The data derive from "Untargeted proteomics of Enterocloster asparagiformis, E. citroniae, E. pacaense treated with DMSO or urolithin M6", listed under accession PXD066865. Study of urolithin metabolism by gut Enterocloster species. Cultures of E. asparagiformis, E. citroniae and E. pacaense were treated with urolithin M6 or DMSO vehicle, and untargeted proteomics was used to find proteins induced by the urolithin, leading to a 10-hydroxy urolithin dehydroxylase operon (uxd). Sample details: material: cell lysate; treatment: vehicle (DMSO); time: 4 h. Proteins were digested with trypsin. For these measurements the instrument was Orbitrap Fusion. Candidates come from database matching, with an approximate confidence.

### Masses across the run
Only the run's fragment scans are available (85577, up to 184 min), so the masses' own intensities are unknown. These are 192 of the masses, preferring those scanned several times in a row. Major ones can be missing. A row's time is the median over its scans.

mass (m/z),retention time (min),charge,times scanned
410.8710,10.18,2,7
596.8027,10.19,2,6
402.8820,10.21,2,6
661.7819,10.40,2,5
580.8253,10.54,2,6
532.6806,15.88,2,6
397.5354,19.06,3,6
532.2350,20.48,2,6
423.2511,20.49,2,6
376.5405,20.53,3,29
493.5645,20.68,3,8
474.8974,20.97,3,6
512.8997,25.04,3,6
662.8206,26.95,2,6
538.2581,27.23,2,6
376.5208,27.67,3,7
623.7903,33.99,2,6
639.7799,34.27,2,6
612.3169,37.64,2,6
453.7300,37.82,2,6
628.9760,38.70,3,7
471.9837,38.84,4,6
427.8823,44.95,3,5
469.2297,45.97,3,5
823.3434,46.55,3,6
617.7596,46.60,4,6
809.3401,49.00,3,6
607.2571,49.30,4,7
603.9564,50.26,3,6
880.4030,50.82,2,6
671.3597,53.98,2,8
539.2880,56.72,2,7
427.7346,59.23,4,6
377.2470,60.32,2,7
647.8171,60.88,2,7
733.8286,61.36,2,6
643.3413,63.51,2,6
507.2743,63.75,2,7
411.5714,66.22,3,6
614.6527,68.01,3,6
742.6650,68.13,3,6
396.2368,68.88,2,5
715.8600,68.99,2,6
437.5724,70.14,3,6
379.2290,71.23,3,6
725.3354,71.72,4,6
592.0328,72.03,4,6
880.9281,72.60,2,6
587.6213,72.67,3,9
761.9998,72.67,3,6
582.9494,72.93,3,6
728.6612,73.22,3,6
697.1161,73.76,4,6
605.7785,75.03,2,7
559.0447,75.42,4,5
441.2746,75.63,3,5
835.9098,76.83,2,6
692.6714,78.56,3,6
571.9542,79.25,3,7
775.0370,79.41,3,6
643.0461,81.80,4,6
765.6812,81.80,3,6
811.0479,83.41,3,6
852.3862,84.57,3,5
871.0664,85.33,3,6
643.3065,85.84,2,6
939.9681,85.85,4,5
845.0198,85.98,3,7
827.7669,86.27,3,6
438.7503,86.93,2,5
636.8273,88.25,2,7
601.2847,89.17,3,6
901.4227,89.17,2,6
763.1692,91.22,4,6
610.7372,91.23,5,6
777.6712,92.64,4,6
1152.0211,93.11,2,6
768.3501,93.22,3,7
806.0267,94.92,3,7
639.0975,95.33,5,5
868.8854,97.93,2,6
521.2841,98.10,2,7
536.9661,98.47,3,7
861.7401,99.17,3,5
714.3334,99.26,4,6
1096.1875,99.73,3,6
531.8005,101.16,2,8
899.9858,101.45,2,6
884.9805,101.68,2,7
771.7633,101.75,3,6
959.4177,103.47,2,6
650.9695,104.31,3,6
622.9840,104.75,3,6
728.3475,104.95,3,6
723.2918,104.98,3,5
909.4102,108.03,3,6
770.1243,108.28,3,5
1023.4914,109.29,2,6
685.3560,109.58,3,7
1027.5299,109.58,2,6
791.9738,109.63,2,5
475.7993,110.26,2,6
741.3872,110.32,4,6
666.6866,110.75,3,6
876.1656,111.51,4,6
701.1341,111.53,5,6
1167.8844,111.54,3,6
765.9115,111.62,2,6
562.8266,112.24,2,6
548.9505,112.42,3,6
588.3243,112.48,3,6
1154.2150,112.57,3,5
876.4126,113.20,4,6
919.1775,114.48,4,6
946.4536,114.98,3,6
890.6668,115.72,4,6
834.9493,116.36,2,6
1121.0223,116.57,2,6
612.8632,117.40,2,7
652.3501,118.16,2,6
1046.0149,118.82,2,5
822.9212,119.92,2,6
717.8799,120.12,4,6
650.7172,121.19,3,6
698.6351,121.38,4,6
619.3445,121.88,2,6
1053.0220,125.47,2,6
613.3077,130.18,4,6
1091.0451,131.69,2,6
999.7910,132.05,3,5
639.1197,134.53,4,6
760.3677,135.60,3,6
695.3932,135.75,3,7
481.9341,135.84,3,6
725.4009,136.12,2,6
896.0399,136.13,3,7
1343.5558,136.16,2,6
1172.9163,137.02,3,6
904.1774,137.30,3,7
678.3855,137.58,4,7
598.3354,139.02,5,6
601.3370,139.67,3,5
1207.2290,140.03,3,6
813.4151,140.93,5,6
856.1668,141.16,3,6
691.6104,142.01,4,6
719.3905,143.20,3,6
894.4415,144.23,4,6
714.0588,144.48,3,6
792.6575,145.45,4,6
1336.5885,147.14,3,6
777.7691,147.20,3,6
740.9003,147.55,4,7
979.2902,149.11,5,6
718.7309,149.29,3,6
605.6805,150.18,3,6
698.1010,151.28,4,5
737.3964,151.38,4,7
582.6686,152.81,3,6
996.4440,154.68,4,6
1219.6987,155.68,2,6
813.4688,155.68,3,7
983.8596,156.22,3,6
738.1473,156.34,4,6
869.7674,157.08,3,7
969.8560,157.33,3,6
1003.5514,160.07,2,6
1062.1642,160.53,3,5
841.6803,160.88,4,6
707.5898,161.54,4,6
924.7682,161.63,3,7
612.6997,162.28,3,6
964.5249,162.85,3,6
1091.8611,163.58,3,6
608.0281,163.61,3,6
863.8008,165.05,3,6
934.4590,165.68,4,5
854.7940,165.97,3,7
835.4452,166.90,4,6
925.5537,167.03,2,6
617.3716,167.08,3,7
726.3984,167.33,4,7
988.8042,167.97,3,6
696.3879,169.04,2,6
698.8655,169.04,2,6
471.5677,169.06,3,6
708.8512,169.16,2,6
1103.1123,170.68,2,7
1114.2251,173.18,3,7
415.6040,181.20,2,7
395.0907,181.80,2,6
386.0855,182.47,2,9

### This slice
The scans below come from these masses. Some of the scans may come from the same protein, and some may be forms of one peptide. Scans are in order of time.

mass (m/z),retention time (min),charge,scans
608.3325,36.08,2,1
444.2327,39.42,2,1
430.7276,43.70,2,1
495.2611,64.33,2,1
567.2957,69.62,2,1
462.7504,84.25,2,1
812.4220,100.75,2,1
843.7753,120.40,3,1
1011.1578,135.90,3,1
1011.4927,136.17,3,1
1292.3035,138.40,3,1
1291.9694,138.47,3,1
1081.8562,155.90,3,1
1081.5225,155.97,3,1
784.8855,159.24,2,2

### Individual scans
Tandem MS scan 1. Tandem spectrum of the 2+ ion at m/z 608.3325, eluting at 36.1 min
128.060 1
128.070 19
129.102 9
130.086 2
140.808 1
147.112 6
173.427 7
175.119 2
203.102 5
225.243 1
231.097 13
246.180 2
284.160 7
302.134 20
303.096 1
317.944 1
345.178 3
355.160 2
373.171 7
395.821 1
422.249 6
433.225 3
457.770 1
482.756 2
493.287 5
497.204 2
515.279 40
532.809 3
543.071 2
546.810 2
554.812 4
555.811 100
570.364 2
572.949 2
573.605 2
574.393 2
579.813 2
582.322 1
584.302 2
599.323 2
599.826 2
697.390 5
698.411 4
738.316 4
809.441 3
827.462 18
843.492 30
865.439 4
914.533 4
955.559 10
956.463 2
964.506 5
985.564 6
Peak labels: [(147.112, "y1"), (574.393, "y5"), (843.492, "y8"), (422.249, "y8++"), (914.533, "y9"), (457.770, "y9++"), (985.564, "y10"), (493.287, "y10++"), (231.097, "b2"), (302.134, "b3"), (373.171, "b4"), (956.463, "b10"), (129.102, "y1-H2O"), (130.086, "y1-NH3"), (355.160, "b4-H2O"), (203.102, "a2"), (345.178, "a4"), (599.323, "parent-H2O++"), (584.302, "internal PGDKSV"), (599.826, "parent-H2O++ iso1")]
Top candidate: TEAAPGDKSVIK
Posterior probability: 0.99
From: ABC transporter substrate-binding protein (WMQ36_19640, A0ABV1DDF7, Enterocloster hominis)

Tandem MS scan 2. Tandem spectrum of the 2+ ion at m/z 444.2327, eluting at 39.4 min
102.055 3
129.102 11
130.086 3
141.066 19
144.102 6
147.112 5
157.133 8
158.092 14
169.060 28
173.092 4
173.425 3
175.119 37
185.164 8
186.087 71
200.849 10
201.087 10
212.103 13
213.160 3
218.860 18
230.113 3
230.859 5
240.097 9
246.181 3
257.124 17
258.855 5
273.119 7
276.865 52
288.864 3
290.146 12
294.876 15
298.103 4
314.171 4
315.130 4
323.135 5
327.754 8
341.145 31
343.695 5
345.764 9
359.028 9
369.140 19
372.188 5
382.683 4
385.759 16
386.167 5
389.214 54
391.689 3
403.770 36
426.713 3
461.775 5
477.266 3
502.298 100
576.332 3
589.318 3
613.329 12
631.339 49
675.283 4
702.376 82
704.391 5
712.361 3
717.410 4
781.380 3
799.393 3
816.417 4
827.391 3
Peak labels: [(175.119, "y1"), (290.146, "y2"), (389.214, "y3"), (502.298, "y4"), (631.339, "y5"), (702.376, "y6"), (816.417, "y7"), (186.087, "b2"), (257.124, "b3"), (386.167, "b4"), (273.119, "y2-NH3"), (372.188, "y3-NH3"), (613.329, "y5-H2O"), (799.393, "y7-NH3"), (169.060, "b2-NH3"), (240.097, "b3-NH3"), (369.140, "b4-NH3"), (158.092, "a2"), (173.092, "internal AE-CO"), (185.164, "internal IV-CO"), (201.087, "internal AE"), (213.160, "internal IV"), (314.171, "internal AEI"), (315.130, "internal NAE"), (102.055, "imm(E)")]
Top candidate: ANAEIVDR
Posterior probability: 0.99
From: ABC transporter substrate-binding protein (WMQ36_19640, A0ABV1DDF7, Enterocloster hominis)

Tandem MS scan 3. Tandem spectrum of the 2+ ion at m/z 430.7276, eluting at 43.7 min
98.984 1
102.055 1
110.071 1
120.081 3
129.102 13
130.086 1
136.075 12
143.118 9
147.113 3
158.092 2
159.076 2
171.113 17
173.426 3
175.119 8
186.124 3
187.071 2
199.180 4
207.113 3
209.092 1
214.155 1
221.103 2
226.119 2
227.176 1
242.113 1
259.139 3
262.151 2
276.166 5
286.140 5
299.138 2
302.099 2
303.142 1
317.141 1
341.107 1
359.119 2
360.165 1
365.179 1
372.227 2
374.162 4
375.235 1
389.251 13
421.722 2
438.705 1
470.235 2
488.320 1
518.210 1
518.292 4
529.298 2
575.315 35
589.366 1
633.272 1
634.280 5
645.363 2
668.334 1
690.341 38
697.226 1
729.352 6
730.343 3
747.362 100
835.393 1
Peak labels: [(175.119, "y1"), (276.166, "y2"), (389.251, "y3"), (518.292, "y4"), (575.315, "y5"), (690.341, "y6"), (747.362, "y7"), (171.113, "b2"), (286.140, "b3"), (158.092, "y1-NH3"), (259.139, "y2-NH3"), (372.227, "y3-NH3"), (729.352, "y7-H2O"), (365.179, "y7-H2O++"), (143.118, "a2"), (421.722, "parent-H2O++"), (159.076, "internal GE-CO"), (187.071, "internal GE"), (302.099, "internal DGE"), (359.119, "internal GDGE"), (102.055, "imm(E)")]
Top candidate: IGDGEITR
Posterior probability: 0.99
From: ABC transporter substrate-binding protein (WMQ36_19640, A0ABV1DDF7, Enterocloster hominis)

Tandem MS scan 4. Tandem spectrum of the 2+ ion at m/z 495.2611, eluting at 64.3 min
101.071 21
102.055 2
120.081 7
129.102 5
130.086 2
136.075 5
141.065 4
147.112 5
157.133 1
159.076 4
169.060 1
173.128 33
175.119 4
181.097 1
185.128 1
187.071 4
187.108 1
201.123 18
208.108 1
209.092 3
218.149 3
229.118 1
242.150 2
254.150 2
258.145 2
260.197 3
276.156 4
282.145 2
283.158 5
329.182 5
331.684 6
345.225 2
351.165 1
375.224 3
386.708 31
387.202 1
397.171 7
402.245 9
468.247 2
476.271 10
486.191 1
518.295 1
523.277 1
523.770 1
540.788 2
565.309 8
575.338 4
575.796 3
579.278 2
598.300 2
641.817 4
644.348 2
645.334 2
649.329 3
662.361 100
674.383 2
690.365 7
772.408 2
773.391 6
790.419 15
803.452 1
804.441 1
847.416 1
Peak labels: [(147.112, "y1"), (276.156, "y2"), (375.224, "y3"), (476.271, "y4"), (575.338, "y5"), (690.365, "y6"), (803.452, "y7"), (187.071, "b2"), (129.102, "y1-H2O"), (130.086, "y1-NH3"), (258.145, "y2-H2O"), (169.060, "b2-H2O"), (282.145, "b3-H2O"), (397.171, "b4-H2O"), (102.055, "a1"), (159.076, "a2")]
Top candidate: EGLDVTVEK
Posterior probability: 0.90
From: ABC transporter substrate-binding protein (WMQ36_19640, A0ABV1DDF7, Enterocloster hominis)
Likely interfering peptide: SLQPYGGIR (2+, m/z 495.77): y1 175.119, b2 201.123, b3 329.182, y3 345.225, y4 402.245, y5 565.309, y6 662.361, y7 790.419

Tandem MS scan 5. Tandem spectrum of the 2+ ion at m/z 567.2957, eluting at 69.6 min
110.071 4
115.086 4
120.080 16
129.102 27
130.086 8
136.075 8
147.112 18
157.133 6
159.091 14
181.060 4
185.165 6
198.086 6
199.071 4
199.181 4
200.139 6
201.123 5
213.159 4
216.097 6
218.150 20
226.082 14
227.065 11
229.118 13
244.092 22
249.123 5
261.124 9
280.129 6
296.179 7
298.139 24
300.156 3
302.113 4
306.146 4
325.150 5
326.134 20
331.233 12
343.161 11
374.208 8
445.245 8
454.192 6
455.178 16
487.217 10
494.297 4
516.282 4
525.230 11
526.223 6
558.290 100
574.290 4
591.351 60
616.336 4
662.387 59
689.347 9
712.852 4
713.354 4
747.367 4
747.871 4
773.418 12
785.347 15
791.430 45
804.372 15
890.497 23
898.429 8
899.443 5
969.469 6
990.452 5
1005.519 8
Peak labels: [(147.112, "y1"), (218.150, "y2"), (331.233, "y3"), (494.297, "y4"), (591.351, "y5"), (296.179, "y5++"), (662.387, "y6"), (791.430, "y7"), (890.497, "y8"), (1005.519, "y9"), (244.092, "b2"), (343.161, "b3"), (129.102, "y1-H2O"), (130.086, "y1-NH3"), (200.139, "y2-H2O"), (201.123, "y2-NH3"), (773.418, "y7-H2O"), (226.082, "b2-H2O"), (227.065, "b2-NH3"), (325.150, "b3-H2O"), (326.134, "b3-NH3"), (454.192, "b4-H2O"), (455.178, "b4-NH3"), (525.230, "b5-H2O"), (785.347, "b7-H2O"), (898.429, "b8-H2O"), (969.469, "b9-H2O"), (216.097, "a2"), (558.290, "parent-H2O++"), (229.118, "internal VE"), (261.124, "internal PY"), (280.129, "internal EAP-H2O"), (298.139, "internal EAP"), (300.156, "internal VEA"), (374.208, "internal PYL"), (445.245, "internal APYL"), (136.075, "imm(Y)")]
Top candidate: QDVEAPYLAK
Posterior probability: 0.99
From: ABC transporter substrate-binding protein (WMQ36_19640, A0ABV1DDF7, Enterocloster hominis)

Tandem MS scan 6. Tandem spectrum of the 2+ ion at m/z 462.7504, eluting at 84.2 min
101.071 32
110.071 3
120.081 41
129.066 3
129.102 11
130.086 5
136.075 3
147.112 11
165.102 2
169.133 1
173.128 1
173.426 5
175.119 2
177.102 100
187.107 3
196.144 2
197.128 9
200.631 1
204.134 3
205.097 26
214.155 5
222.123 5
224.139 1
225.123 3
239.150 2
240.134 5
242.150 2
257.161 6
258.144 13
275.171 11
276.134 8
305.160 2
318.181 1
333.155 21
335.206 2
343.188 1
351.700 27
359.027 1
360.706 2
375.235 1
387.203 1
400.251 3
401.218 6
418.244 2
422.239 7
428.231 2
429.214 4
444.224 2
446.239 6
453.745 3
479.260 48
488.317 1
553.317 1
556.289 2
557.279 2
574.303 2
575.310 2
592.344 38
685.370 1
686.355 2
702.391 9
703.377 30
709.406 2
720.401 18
Peak labels: [(147.112, "y1"), (275.171, "y2"), (422.239, "y3"), (479.260, "y4"), (240.134, "y4++"), (592.344, "y5"), (720.401, "y6"), (360.706, "y6++"), (205.097, "b2"), (333.155, "b3"), (446.239, "b4"), (129.102, "y1-H2O"), (130.086, "y1-NH3"), (257.161, "y2-H2O"), (258.144, "y2-NH3"), (703.377, "y6-NH3"), (428.231, "b4-H2O"), (429.214, "b4-NH3"), (177.102, "a2"), (305.160, "a3"), (418.244, "a4"), (453.745, "parent-H2O++"), (214.155, "internal QI-CO"), (242.150, "internal QI"), (276.134, "internal FQ"), (318.181, "internal IGF"), (101.071, "imm(Q)"), (120.081, "imm(F)")]
Top candidate: GFQIGFQK
Posterior probability: 0.99
From: ABC transporter substrate-binding protein (WMQ36_19640, A0ABV1DDF7, Enterocloster hominis)

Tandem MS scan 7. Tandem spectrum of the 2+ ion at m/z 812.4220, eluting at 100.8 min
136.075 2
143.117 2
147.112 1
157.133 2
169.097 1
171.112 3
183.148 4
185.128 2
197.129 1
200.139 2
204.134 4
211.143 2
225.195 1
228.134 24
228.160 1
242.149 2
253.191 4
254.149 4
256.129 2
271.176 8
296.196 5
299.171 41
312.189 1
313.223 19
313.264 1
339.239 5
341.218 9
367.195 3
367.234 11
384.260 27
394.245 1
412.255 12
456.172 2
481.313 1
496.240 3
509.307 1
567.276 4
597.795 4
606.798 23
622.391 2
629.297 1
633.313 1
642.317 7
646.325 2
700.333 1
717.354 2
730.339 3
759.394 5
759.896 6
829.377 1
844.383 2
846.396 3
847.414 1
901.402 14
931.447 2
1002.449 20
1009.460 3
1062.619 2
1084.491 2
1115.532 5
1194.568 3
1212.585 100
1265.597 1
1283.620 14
Peak labels: [(147.112, "y1"), (204.134, "y2"), (367.195, "y3"), (496.240, "y4"), (567.276, "y5"), (730.339, "y6"), (844.383, "y7"), (901.402, "y8"), (1002.449, "y9"), (1115.532, "y10"), (1212.585, "y11"), (606.798, "y11++"), (1283.620, "y12"), (642.317, "y12++"), (171.112, "b2"), (228.134, "b3"), (341.218, "b4"), (412.255, "b5"), (509.307, "b6"), (622.391, "b7"), (1194.568, "y11-H2O"), (597.795, "y11-H2O++"), (633.313, "y12-H2O++"), (394.245, "b5-H2O"), (143.117, "a2"), (200.139, "a3"), (313.223, "a4"), (384.260, "a5"), (481.313, "a6"), (157.133, "internal LA-CO"), (169.097, "internal AP"), (183.148, "internal PL-CO"), (185.128, "internal LA"), (211.143, "internal PL"), (242.149, "internal GLA"), (299.171, "internal GGLA"), (312.189, "internal PLT"), (136.075, "imm(Y)")]
Top candidate: LGGLAPLTGNYAEYGK
Posterior probability: 0.99
From: ABC transporter substrate-binding protein (WMQ36_19640, A0ABV1DDF7, Enterocloster hominis)

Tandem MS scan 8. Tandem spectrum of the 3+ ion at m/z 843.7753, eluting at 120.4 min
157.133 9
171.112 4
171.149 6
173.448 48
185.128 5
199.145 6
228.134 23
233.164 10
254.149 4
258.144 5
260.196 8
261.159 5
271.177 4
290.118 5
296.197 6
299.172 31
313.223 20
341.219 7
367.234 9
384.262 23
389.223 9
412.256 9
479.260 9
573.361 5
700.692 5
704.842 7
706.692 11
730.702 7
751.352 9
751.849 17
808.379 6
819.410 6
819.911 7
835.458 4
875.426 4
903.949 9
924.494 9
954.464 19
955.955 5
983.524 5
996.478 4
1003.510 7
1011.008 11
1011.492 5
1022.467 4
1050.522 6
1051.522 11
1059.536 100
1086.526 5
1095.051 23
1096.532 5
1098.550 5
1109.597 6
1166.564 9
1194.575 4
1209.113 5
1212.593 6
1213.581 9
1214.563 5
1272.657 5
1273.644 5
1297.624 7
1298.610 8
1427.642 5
Against scan 7, this peptide measures about 905.47 Da heavier. The peaks in common include scan 7's b2, b3, b4 and b5. Shifted by that mass, divided by the ion's charge: scan 7's y2 to 1109.597 (y10 here), y3 to 1272.657 (y11 here), y11++ to 1059.536 (y19++ here), y12++ to 1095.051 (y20++ here).
Peak labels: [(479.260, "y4"), (924.494, "y8"), (1109.597, "y10"), (1272.657, "y11"), (875.426, "y15++"), (903.949, "y16++"), (954.464, "y17++"), (1011.008, "y18++"), (1059.536, "y19++"), (1095.051, "y20++"), (171.112, "b2"), (228.134, "b3"), (341.219, "b4"), (412.256, "b5"), (258.144, "y2-NH3"), (1050.522, "y19-H2O++"), (1086.526, "y20-NH3++"), (313.223, "a4"), (384.262, "a5"), (299.172, "internal QIG")]
Top candidate: LGGLAPLTGNYAEYGKGFQIGFQK
Posterior probability: 0.99
From: ABC transporter substrate-binding protein (WMQ36_19640, A0ABV1DDF7, Enterocloster hominis)

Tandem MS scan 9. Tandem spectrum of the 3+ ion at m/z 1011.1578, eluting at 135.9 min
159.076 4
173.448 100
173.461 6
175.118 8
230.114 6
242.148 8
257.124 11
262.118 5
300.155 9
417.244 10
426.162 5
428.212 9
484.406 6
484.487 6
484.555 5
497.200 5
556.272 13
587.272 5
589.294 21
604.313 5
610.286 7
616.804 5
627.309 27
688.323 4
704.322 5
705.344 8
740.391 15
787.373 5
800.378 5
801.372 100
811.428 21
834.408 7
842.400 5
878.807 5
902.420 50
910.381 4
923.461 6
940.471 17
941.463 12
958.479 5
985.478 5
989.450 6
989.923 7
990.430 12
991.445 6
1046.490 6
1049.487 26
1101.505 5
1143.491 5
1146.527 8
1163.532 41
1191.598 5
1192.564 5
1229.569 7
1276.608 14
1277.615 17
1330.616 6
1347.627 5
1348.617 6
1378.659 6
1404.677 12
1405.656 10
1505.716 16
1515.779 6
Peak labels: [(175.118, "y1"), (417.244, "y3"), (589.294, "y5"), (704.322, "y6"), (801.372, "y7"), (902.420, "y8"), (1049.487, "y9"), (1163.532, "y10"), (1276.608, "y11"), (1404.677, "y13"), (1505.716, "y14"), (1046.490, "y20++"), (1146.527, "y22++"), (300.155, "b3"), (428.212, "b4"), (556.272, "b5"), (627.309, "b6"), (740.391, "b7"), (811.428, "b8"), (940.471, "b9"), (1330.616, "y12-NH3"), (610.286, "b6-NH3"), (159.076, "a2"), (230.114, "internal TGA"), (242.148, "internal IQ"), (257.124, "internal QQ"), (262.118, "internal NF"), (1277.615, "y11 iso1")]
Top candidate: DAIQQALAESQNTGVTGALNFTPDGDIER
Posterior probability: 0.99
From: ABC transporter substrate-binding protein (WMQ36_19640, A0ABV1DDF7, Enterocloster hominis)

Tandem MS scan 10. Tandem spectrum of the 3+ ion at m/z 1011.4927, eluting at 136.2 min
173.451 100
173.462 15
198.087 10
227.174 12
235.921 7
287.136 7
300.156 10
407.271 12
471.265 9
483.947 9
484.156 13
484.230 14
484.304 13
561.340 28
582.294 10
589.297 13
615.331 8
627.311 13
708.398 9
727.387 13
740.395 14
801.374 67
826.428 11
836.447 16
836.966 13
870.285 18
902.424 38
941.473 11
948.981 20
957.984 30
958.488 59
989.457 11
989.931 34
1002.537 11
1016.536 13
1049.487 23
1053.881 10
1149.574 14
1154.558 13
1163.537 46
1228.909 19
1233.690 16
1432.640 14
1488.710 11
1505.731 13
Peak labels: [(589.297, "y5"), (801.374, "y7"), (902.424, "y8"), (1049.487, "y9"), (1163.537, "y10"), (1505.731, "y14"), (300.156, "b3"), (627.311, "b6"), (740.395, "b7"), (287.136, "y2-NH3"), (1488.710, "y14-NH3")]
Top candidate: DAIQQALAESQNTGVTGALNFTPDGDIER isolated at M+1
Posterior probability: 0.90
From: ABC transporter substrate-binding protein (WMQ36_19640, A0ABV1DDF7, Enterocloster hominis)

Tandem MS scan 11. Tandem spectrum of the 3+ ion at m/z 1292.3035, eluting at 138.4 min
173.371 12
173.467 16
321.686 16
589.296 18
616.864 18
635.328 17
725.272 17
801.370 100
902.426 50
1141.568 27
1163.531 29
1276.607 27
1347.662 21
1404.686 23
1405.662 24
Peak labels: [(589.296, "y5"), (801.370, "y7"), (902.426, "y8"), (1163.531, "y10"), (1276.607, "y11"), (1347.662, "y12"), (1404.686, "y13"), (1141.568, "b11"), (635.328, "b12++")]
Top candidate: IGDGEITRDAIQQALAESQNTGVTGALNFTPDGDIER isolated at M+2
Posterior probability: 0.90
From: ABC transporter substrate-binding protein (WMQ36_19640, A0ABV1DDF7, Enterocloster hominis)

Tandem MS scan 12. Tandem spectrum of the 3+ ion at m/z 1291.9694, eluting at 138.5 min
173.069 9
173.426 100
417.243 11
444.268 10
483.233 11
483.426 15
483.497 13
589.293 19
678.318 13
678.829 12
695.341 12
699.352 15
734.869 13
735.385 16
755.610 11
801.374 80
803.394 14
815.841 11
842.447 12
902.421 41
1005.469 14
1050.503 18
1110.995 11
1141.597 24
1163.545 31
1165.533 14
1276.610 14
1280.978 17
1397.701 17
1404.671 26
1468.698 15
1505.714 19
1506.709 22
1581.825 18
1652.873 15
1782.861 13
Peak labels: [(417.243, "y3"), (589.293, "y5"), (801.374, "y7"), (902.421, "y8"), (1163.545, "y10"), (1276.610, "y11"), (1404.671, "y13"), (1505.714, "y14"), (842.447, "b8"), (1141.597, "b11"), (1397.701, "b13"), (699.352, "b13++"), (734.869, "b14++"), (1581.825, "b15"), (1652.873, "b16"), (1506.709, "y14 iso1")]
Top candidate: IGDGEITRDAIQQALAESQNTGVTGALNFTPDGDIER isolated at M+1
Posterior probability: 0.90
From: ABC transporter substrate-binding protein (WMQ36_19640, A0ABV1DDF7, Enterocloster hominis)

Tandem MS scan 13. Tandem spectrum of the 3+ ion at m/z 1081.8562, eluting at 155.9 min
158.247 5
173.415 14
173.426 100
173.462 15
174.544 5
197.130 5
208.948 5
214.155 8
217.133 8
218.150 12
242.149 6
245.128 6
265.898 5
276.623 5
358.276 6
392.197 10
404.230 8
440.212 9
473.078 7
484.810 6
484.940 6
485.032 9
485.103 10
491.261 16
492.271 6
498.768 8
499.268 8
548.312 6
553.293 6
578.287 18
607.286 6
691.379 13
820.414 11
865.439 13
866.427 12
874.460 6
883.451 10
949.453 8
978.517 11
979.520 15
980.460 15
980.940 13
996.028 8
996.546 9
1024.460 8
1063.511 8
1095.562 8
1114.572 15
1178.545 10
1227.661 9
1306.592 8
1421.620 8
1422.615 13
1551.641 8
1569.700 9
Peak labels: [(218.150, "y2"), (404.230, "y3"), (491.261, "y4"), (578.287, "y5"), (691.379, "y6"), (820.414, "y7"), (949.453, "y8"), (1063.511, "y9"), (1306.592, "y11"), (1421.620, "y12"), (980.460, "y16++"), (242.149, "b2"), (883.451, "b8"), (996.546, "b9"), (1551.641, "y13-NH3"), (865.439, "b8-H2O"), (866.427, "b8-NH3"), (978.517, "b9-H2O"), (979.520, "b9-NH3"), (214.155, "a2"), (392.197, "internal PFF"), (440.212, "internal PDNL"), (1422.615, "y12 iso1")]
Top candidate: QLTTPDNLIVTSPFFFDENNEELSSWAK isolated at M+1
Posterior probability: 0.95
From: ABC transporter substrate-binding protein (WMQ36_19640, A0ABV1DDF7, Enterocloster hominis)

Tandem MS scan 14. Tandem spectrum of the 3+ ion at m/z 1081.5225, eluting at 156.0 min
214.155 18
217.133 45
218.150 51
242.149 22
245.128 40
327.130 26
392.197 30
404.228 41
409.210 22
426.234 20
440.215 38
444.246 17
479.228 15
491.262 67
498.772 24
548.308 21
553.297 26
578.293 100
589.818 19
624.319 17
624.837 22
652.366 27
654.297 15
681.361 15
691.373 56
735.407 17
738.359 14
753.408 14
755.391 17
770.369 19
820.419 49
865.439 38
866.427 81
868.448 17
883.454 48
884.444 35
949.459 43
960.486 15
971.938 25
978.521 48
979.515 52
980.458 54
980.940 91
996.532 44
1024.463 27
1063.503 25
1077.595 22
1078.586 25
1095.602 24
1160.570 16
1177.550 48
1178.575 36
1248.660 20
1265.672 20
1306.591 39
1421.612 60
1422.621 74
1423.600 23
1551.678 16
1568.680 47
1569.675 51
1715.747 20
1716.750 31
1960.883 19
Peak labels: [(218.150, "y2"), (404.228, "y3"), (491.262, "y4"), (578.293, "y5"), (691.373, "y6"), (820.419, "y7"), (949.459, "y8"), (1063.503, "y9"), (1177.550, "y10"), (1306.591, "y11"), (1421.612, "y12"), (1568.680, "y13"), (1715.747, "y14"), (242.149, "b2"), (444.246, "b4"), (770.369, "b7"), (883.454, "b8"), (996.532, "b9"), (1095.602, "b10"), (1551.678, "y13-NH3"), (971.938, "y16-NH3++"), (426.234, "b4-H2O"), (865.439, "b8-H2O"), (866.427, "b8-NH3"), (978.521, "b9-H2O"), (979.515, "b9-NH3"), (1077.595, "b10-H2O"), (1078.586, "b10-NH3"), (1265.672, "b12-H2O"), (214.155, "a2"), (217.133, "internal PF-CO"), (245.128, "internal PF"), (327.130, "internal PDN"), (392.197, "internal PFF"), (440.215, "internal PDNL"), (479.228, "internal SPFF"), (553.297, "internal PDNLI"), (652.366, "internal PDNLIV"), (1422.621, "y12 iso1"), (1569.675, "y13 iso1"), (1716.750, "y14 iso1")]
Top candidate: QLTTPDNLIVTSPFFFDENNEELSSWAK
Posterior probability: 0.99
From: ABC transporter substrate-binding protein (WMQ36_19640, A0ABV1DDF7, Enterocloster hominis)

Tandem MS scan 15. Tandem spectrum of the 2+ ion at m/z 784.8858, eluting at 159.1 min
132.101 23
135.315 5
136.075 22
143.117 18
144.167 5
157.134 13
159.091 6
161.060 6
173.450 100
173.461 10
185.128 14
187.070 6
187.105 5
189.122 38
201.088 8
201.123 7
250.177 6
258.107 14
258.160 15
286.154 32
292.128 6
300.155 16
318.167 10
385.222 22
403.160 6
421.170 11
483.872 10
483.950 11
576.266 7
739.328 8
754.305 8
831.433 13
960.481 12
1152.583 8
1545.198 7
Peak labels: [(132.101, "y1"), (189.122, "y2"), (318.167, "y3"), (286.154, "b2"), (385.222, "b3"), (831.433, "b7"), (960.481, "b8"), (300.155, "y3-H2O"), (258.160, "a2"), (187.070, "internal EG"), (201.088, "internal AE"), (258.107, "internal GAE"), (292.128, "internal YGA"), (421.170, "internal EYGA"), (136.075, "imm(Y)"), (159.091, "imm(W)")]
Top candidate: WVVLEGFEYGAEGL
Posterior probability: 0.99
From: ABC transporter substrate-binding protein (WMQ36_19640, A0ABV1DDF7, Enterocloster hominis)

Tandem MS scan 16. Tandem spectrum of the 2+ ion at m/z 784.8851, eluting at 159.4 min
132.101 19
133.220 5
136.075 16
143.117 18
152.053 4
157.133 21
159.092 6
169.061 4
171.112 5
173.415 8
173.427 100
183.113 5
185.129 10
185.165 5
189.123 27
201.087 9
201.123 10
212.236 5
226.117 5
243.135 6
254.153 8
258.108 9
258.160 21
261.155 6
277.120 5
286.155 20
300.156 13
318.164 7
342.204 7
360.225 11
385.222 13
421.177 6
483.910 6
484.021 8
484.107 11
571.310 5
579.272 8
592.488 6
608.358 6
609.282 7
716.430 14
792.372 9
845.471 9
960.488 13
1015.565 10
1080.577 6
Same precursor as scan 15 and at about the same time. Shared peaks include that scan's b2, b3, b8, y1, y2 and y3.
Peak labels: [(132.101, "y1"), (189.123, "y2"), (318.164, "y3"), (609.282, "y6"), (286.155, "b2"), (385.222, "b3"), (960.488, "b8"), (171.112, "y2-H2O"), (300.156, "y3-H2O"), (258.160, "a2"), (258.108, "internal GAE"), (136.075, "imm(Y)"), (159.092, "imm(W)")]
Top candidate: WVVLEGFEYGAEGL
Posterior probability: 0.90
From: ABC transporter substrate-binding protein (WMQ36_19640, A0ABV1DDF7, Enterocloster hominis)

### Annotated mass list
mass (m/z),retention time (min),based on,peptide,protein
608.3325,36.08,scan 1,TEAAPGDKSVIK,ABC transporter substrate-binding protein (A0ABV1DDF7)
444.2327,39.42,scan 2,ANAEIVDR,ABC transporter substrate-binding protein (A0ABV1DDF7)
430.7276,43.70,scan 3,IGDGEITR,ABC transporter substrate-binding protein (A0ABV1DDF7)
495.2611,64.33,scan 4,EGLDVTVEK,ABC transporter substrate-binding protein (A0ABV1DDF7)
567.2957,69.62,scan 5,QDVEAPYLAK,ABC transporter substrate-binding protein (A0ABV1DDF7)
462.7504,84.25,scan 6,GFQIGFQK,ABC transporter substrate-binding protein (A0ABV1DDF7)
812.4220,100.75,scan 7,LGGLAPLTGNYAEYGK,ABC transporter substrate-binding protein (A0ABV1DDF7)
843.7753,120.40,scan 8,LGGLAPLTGNYAEYGKGFQIGFQK,ABC transporter substrate-binding protein (A0ABV1DDF7)
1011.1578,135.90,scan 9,DAIQQALAESQNTGVTGALNFTPDGDIER,ABC transporter substrate-binding protein (A0ABV1DDF7)
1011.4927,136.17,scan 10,DAIQQALAESQNTGVTGALNFTPDGDIER isolated at M+1,ABC transporter substrate-binding protein (A0ABV1DDF7)
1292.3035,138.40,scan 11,IGDGEITRDAIQQALAESQNTGVTGALNFTPDGDIER isolated at M+2,ABC transporter substrate-binding protein (A0ABV1DDF7)
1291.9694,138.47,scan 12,IGDGEITRDAIQQALAESQNTGVTGALNFTPDGDIER isolated at M+1,ABC transporter substrate-binding protein (A0ABV1DDF7)
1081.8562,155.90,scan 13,QLTTPDNLIVTSPFFFDENNEELSSWAK isolated at M+1,ABC transporter substrate-binding protein (A0ABV1DDF7)
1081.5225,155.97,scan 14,QLTTPDNLIVTSPFFFDENNEELSSWAK,ABC transporter substrate-binding protein (A0ABV1DDF7)
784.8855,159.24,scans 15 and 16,WVVLEGFEYGAEGL,ABC transporter substrate-binding protein (A0ABV1DDF7)

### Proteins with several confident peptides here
- Scans 1, 2, 3, 4, 5, 6, 7, 8, 9, 10, 11, 12, 13, 14, 15 and 16: 12 peptides of ABC transporter substrate-binding protein (WMQ36_19640, A0ABV1DDF7, Enterocloster hominis). These scans cover residues 30-65, 122-129, 158-167, 203-211, 273-300, 331-367 and 379-392 of its 392 residues.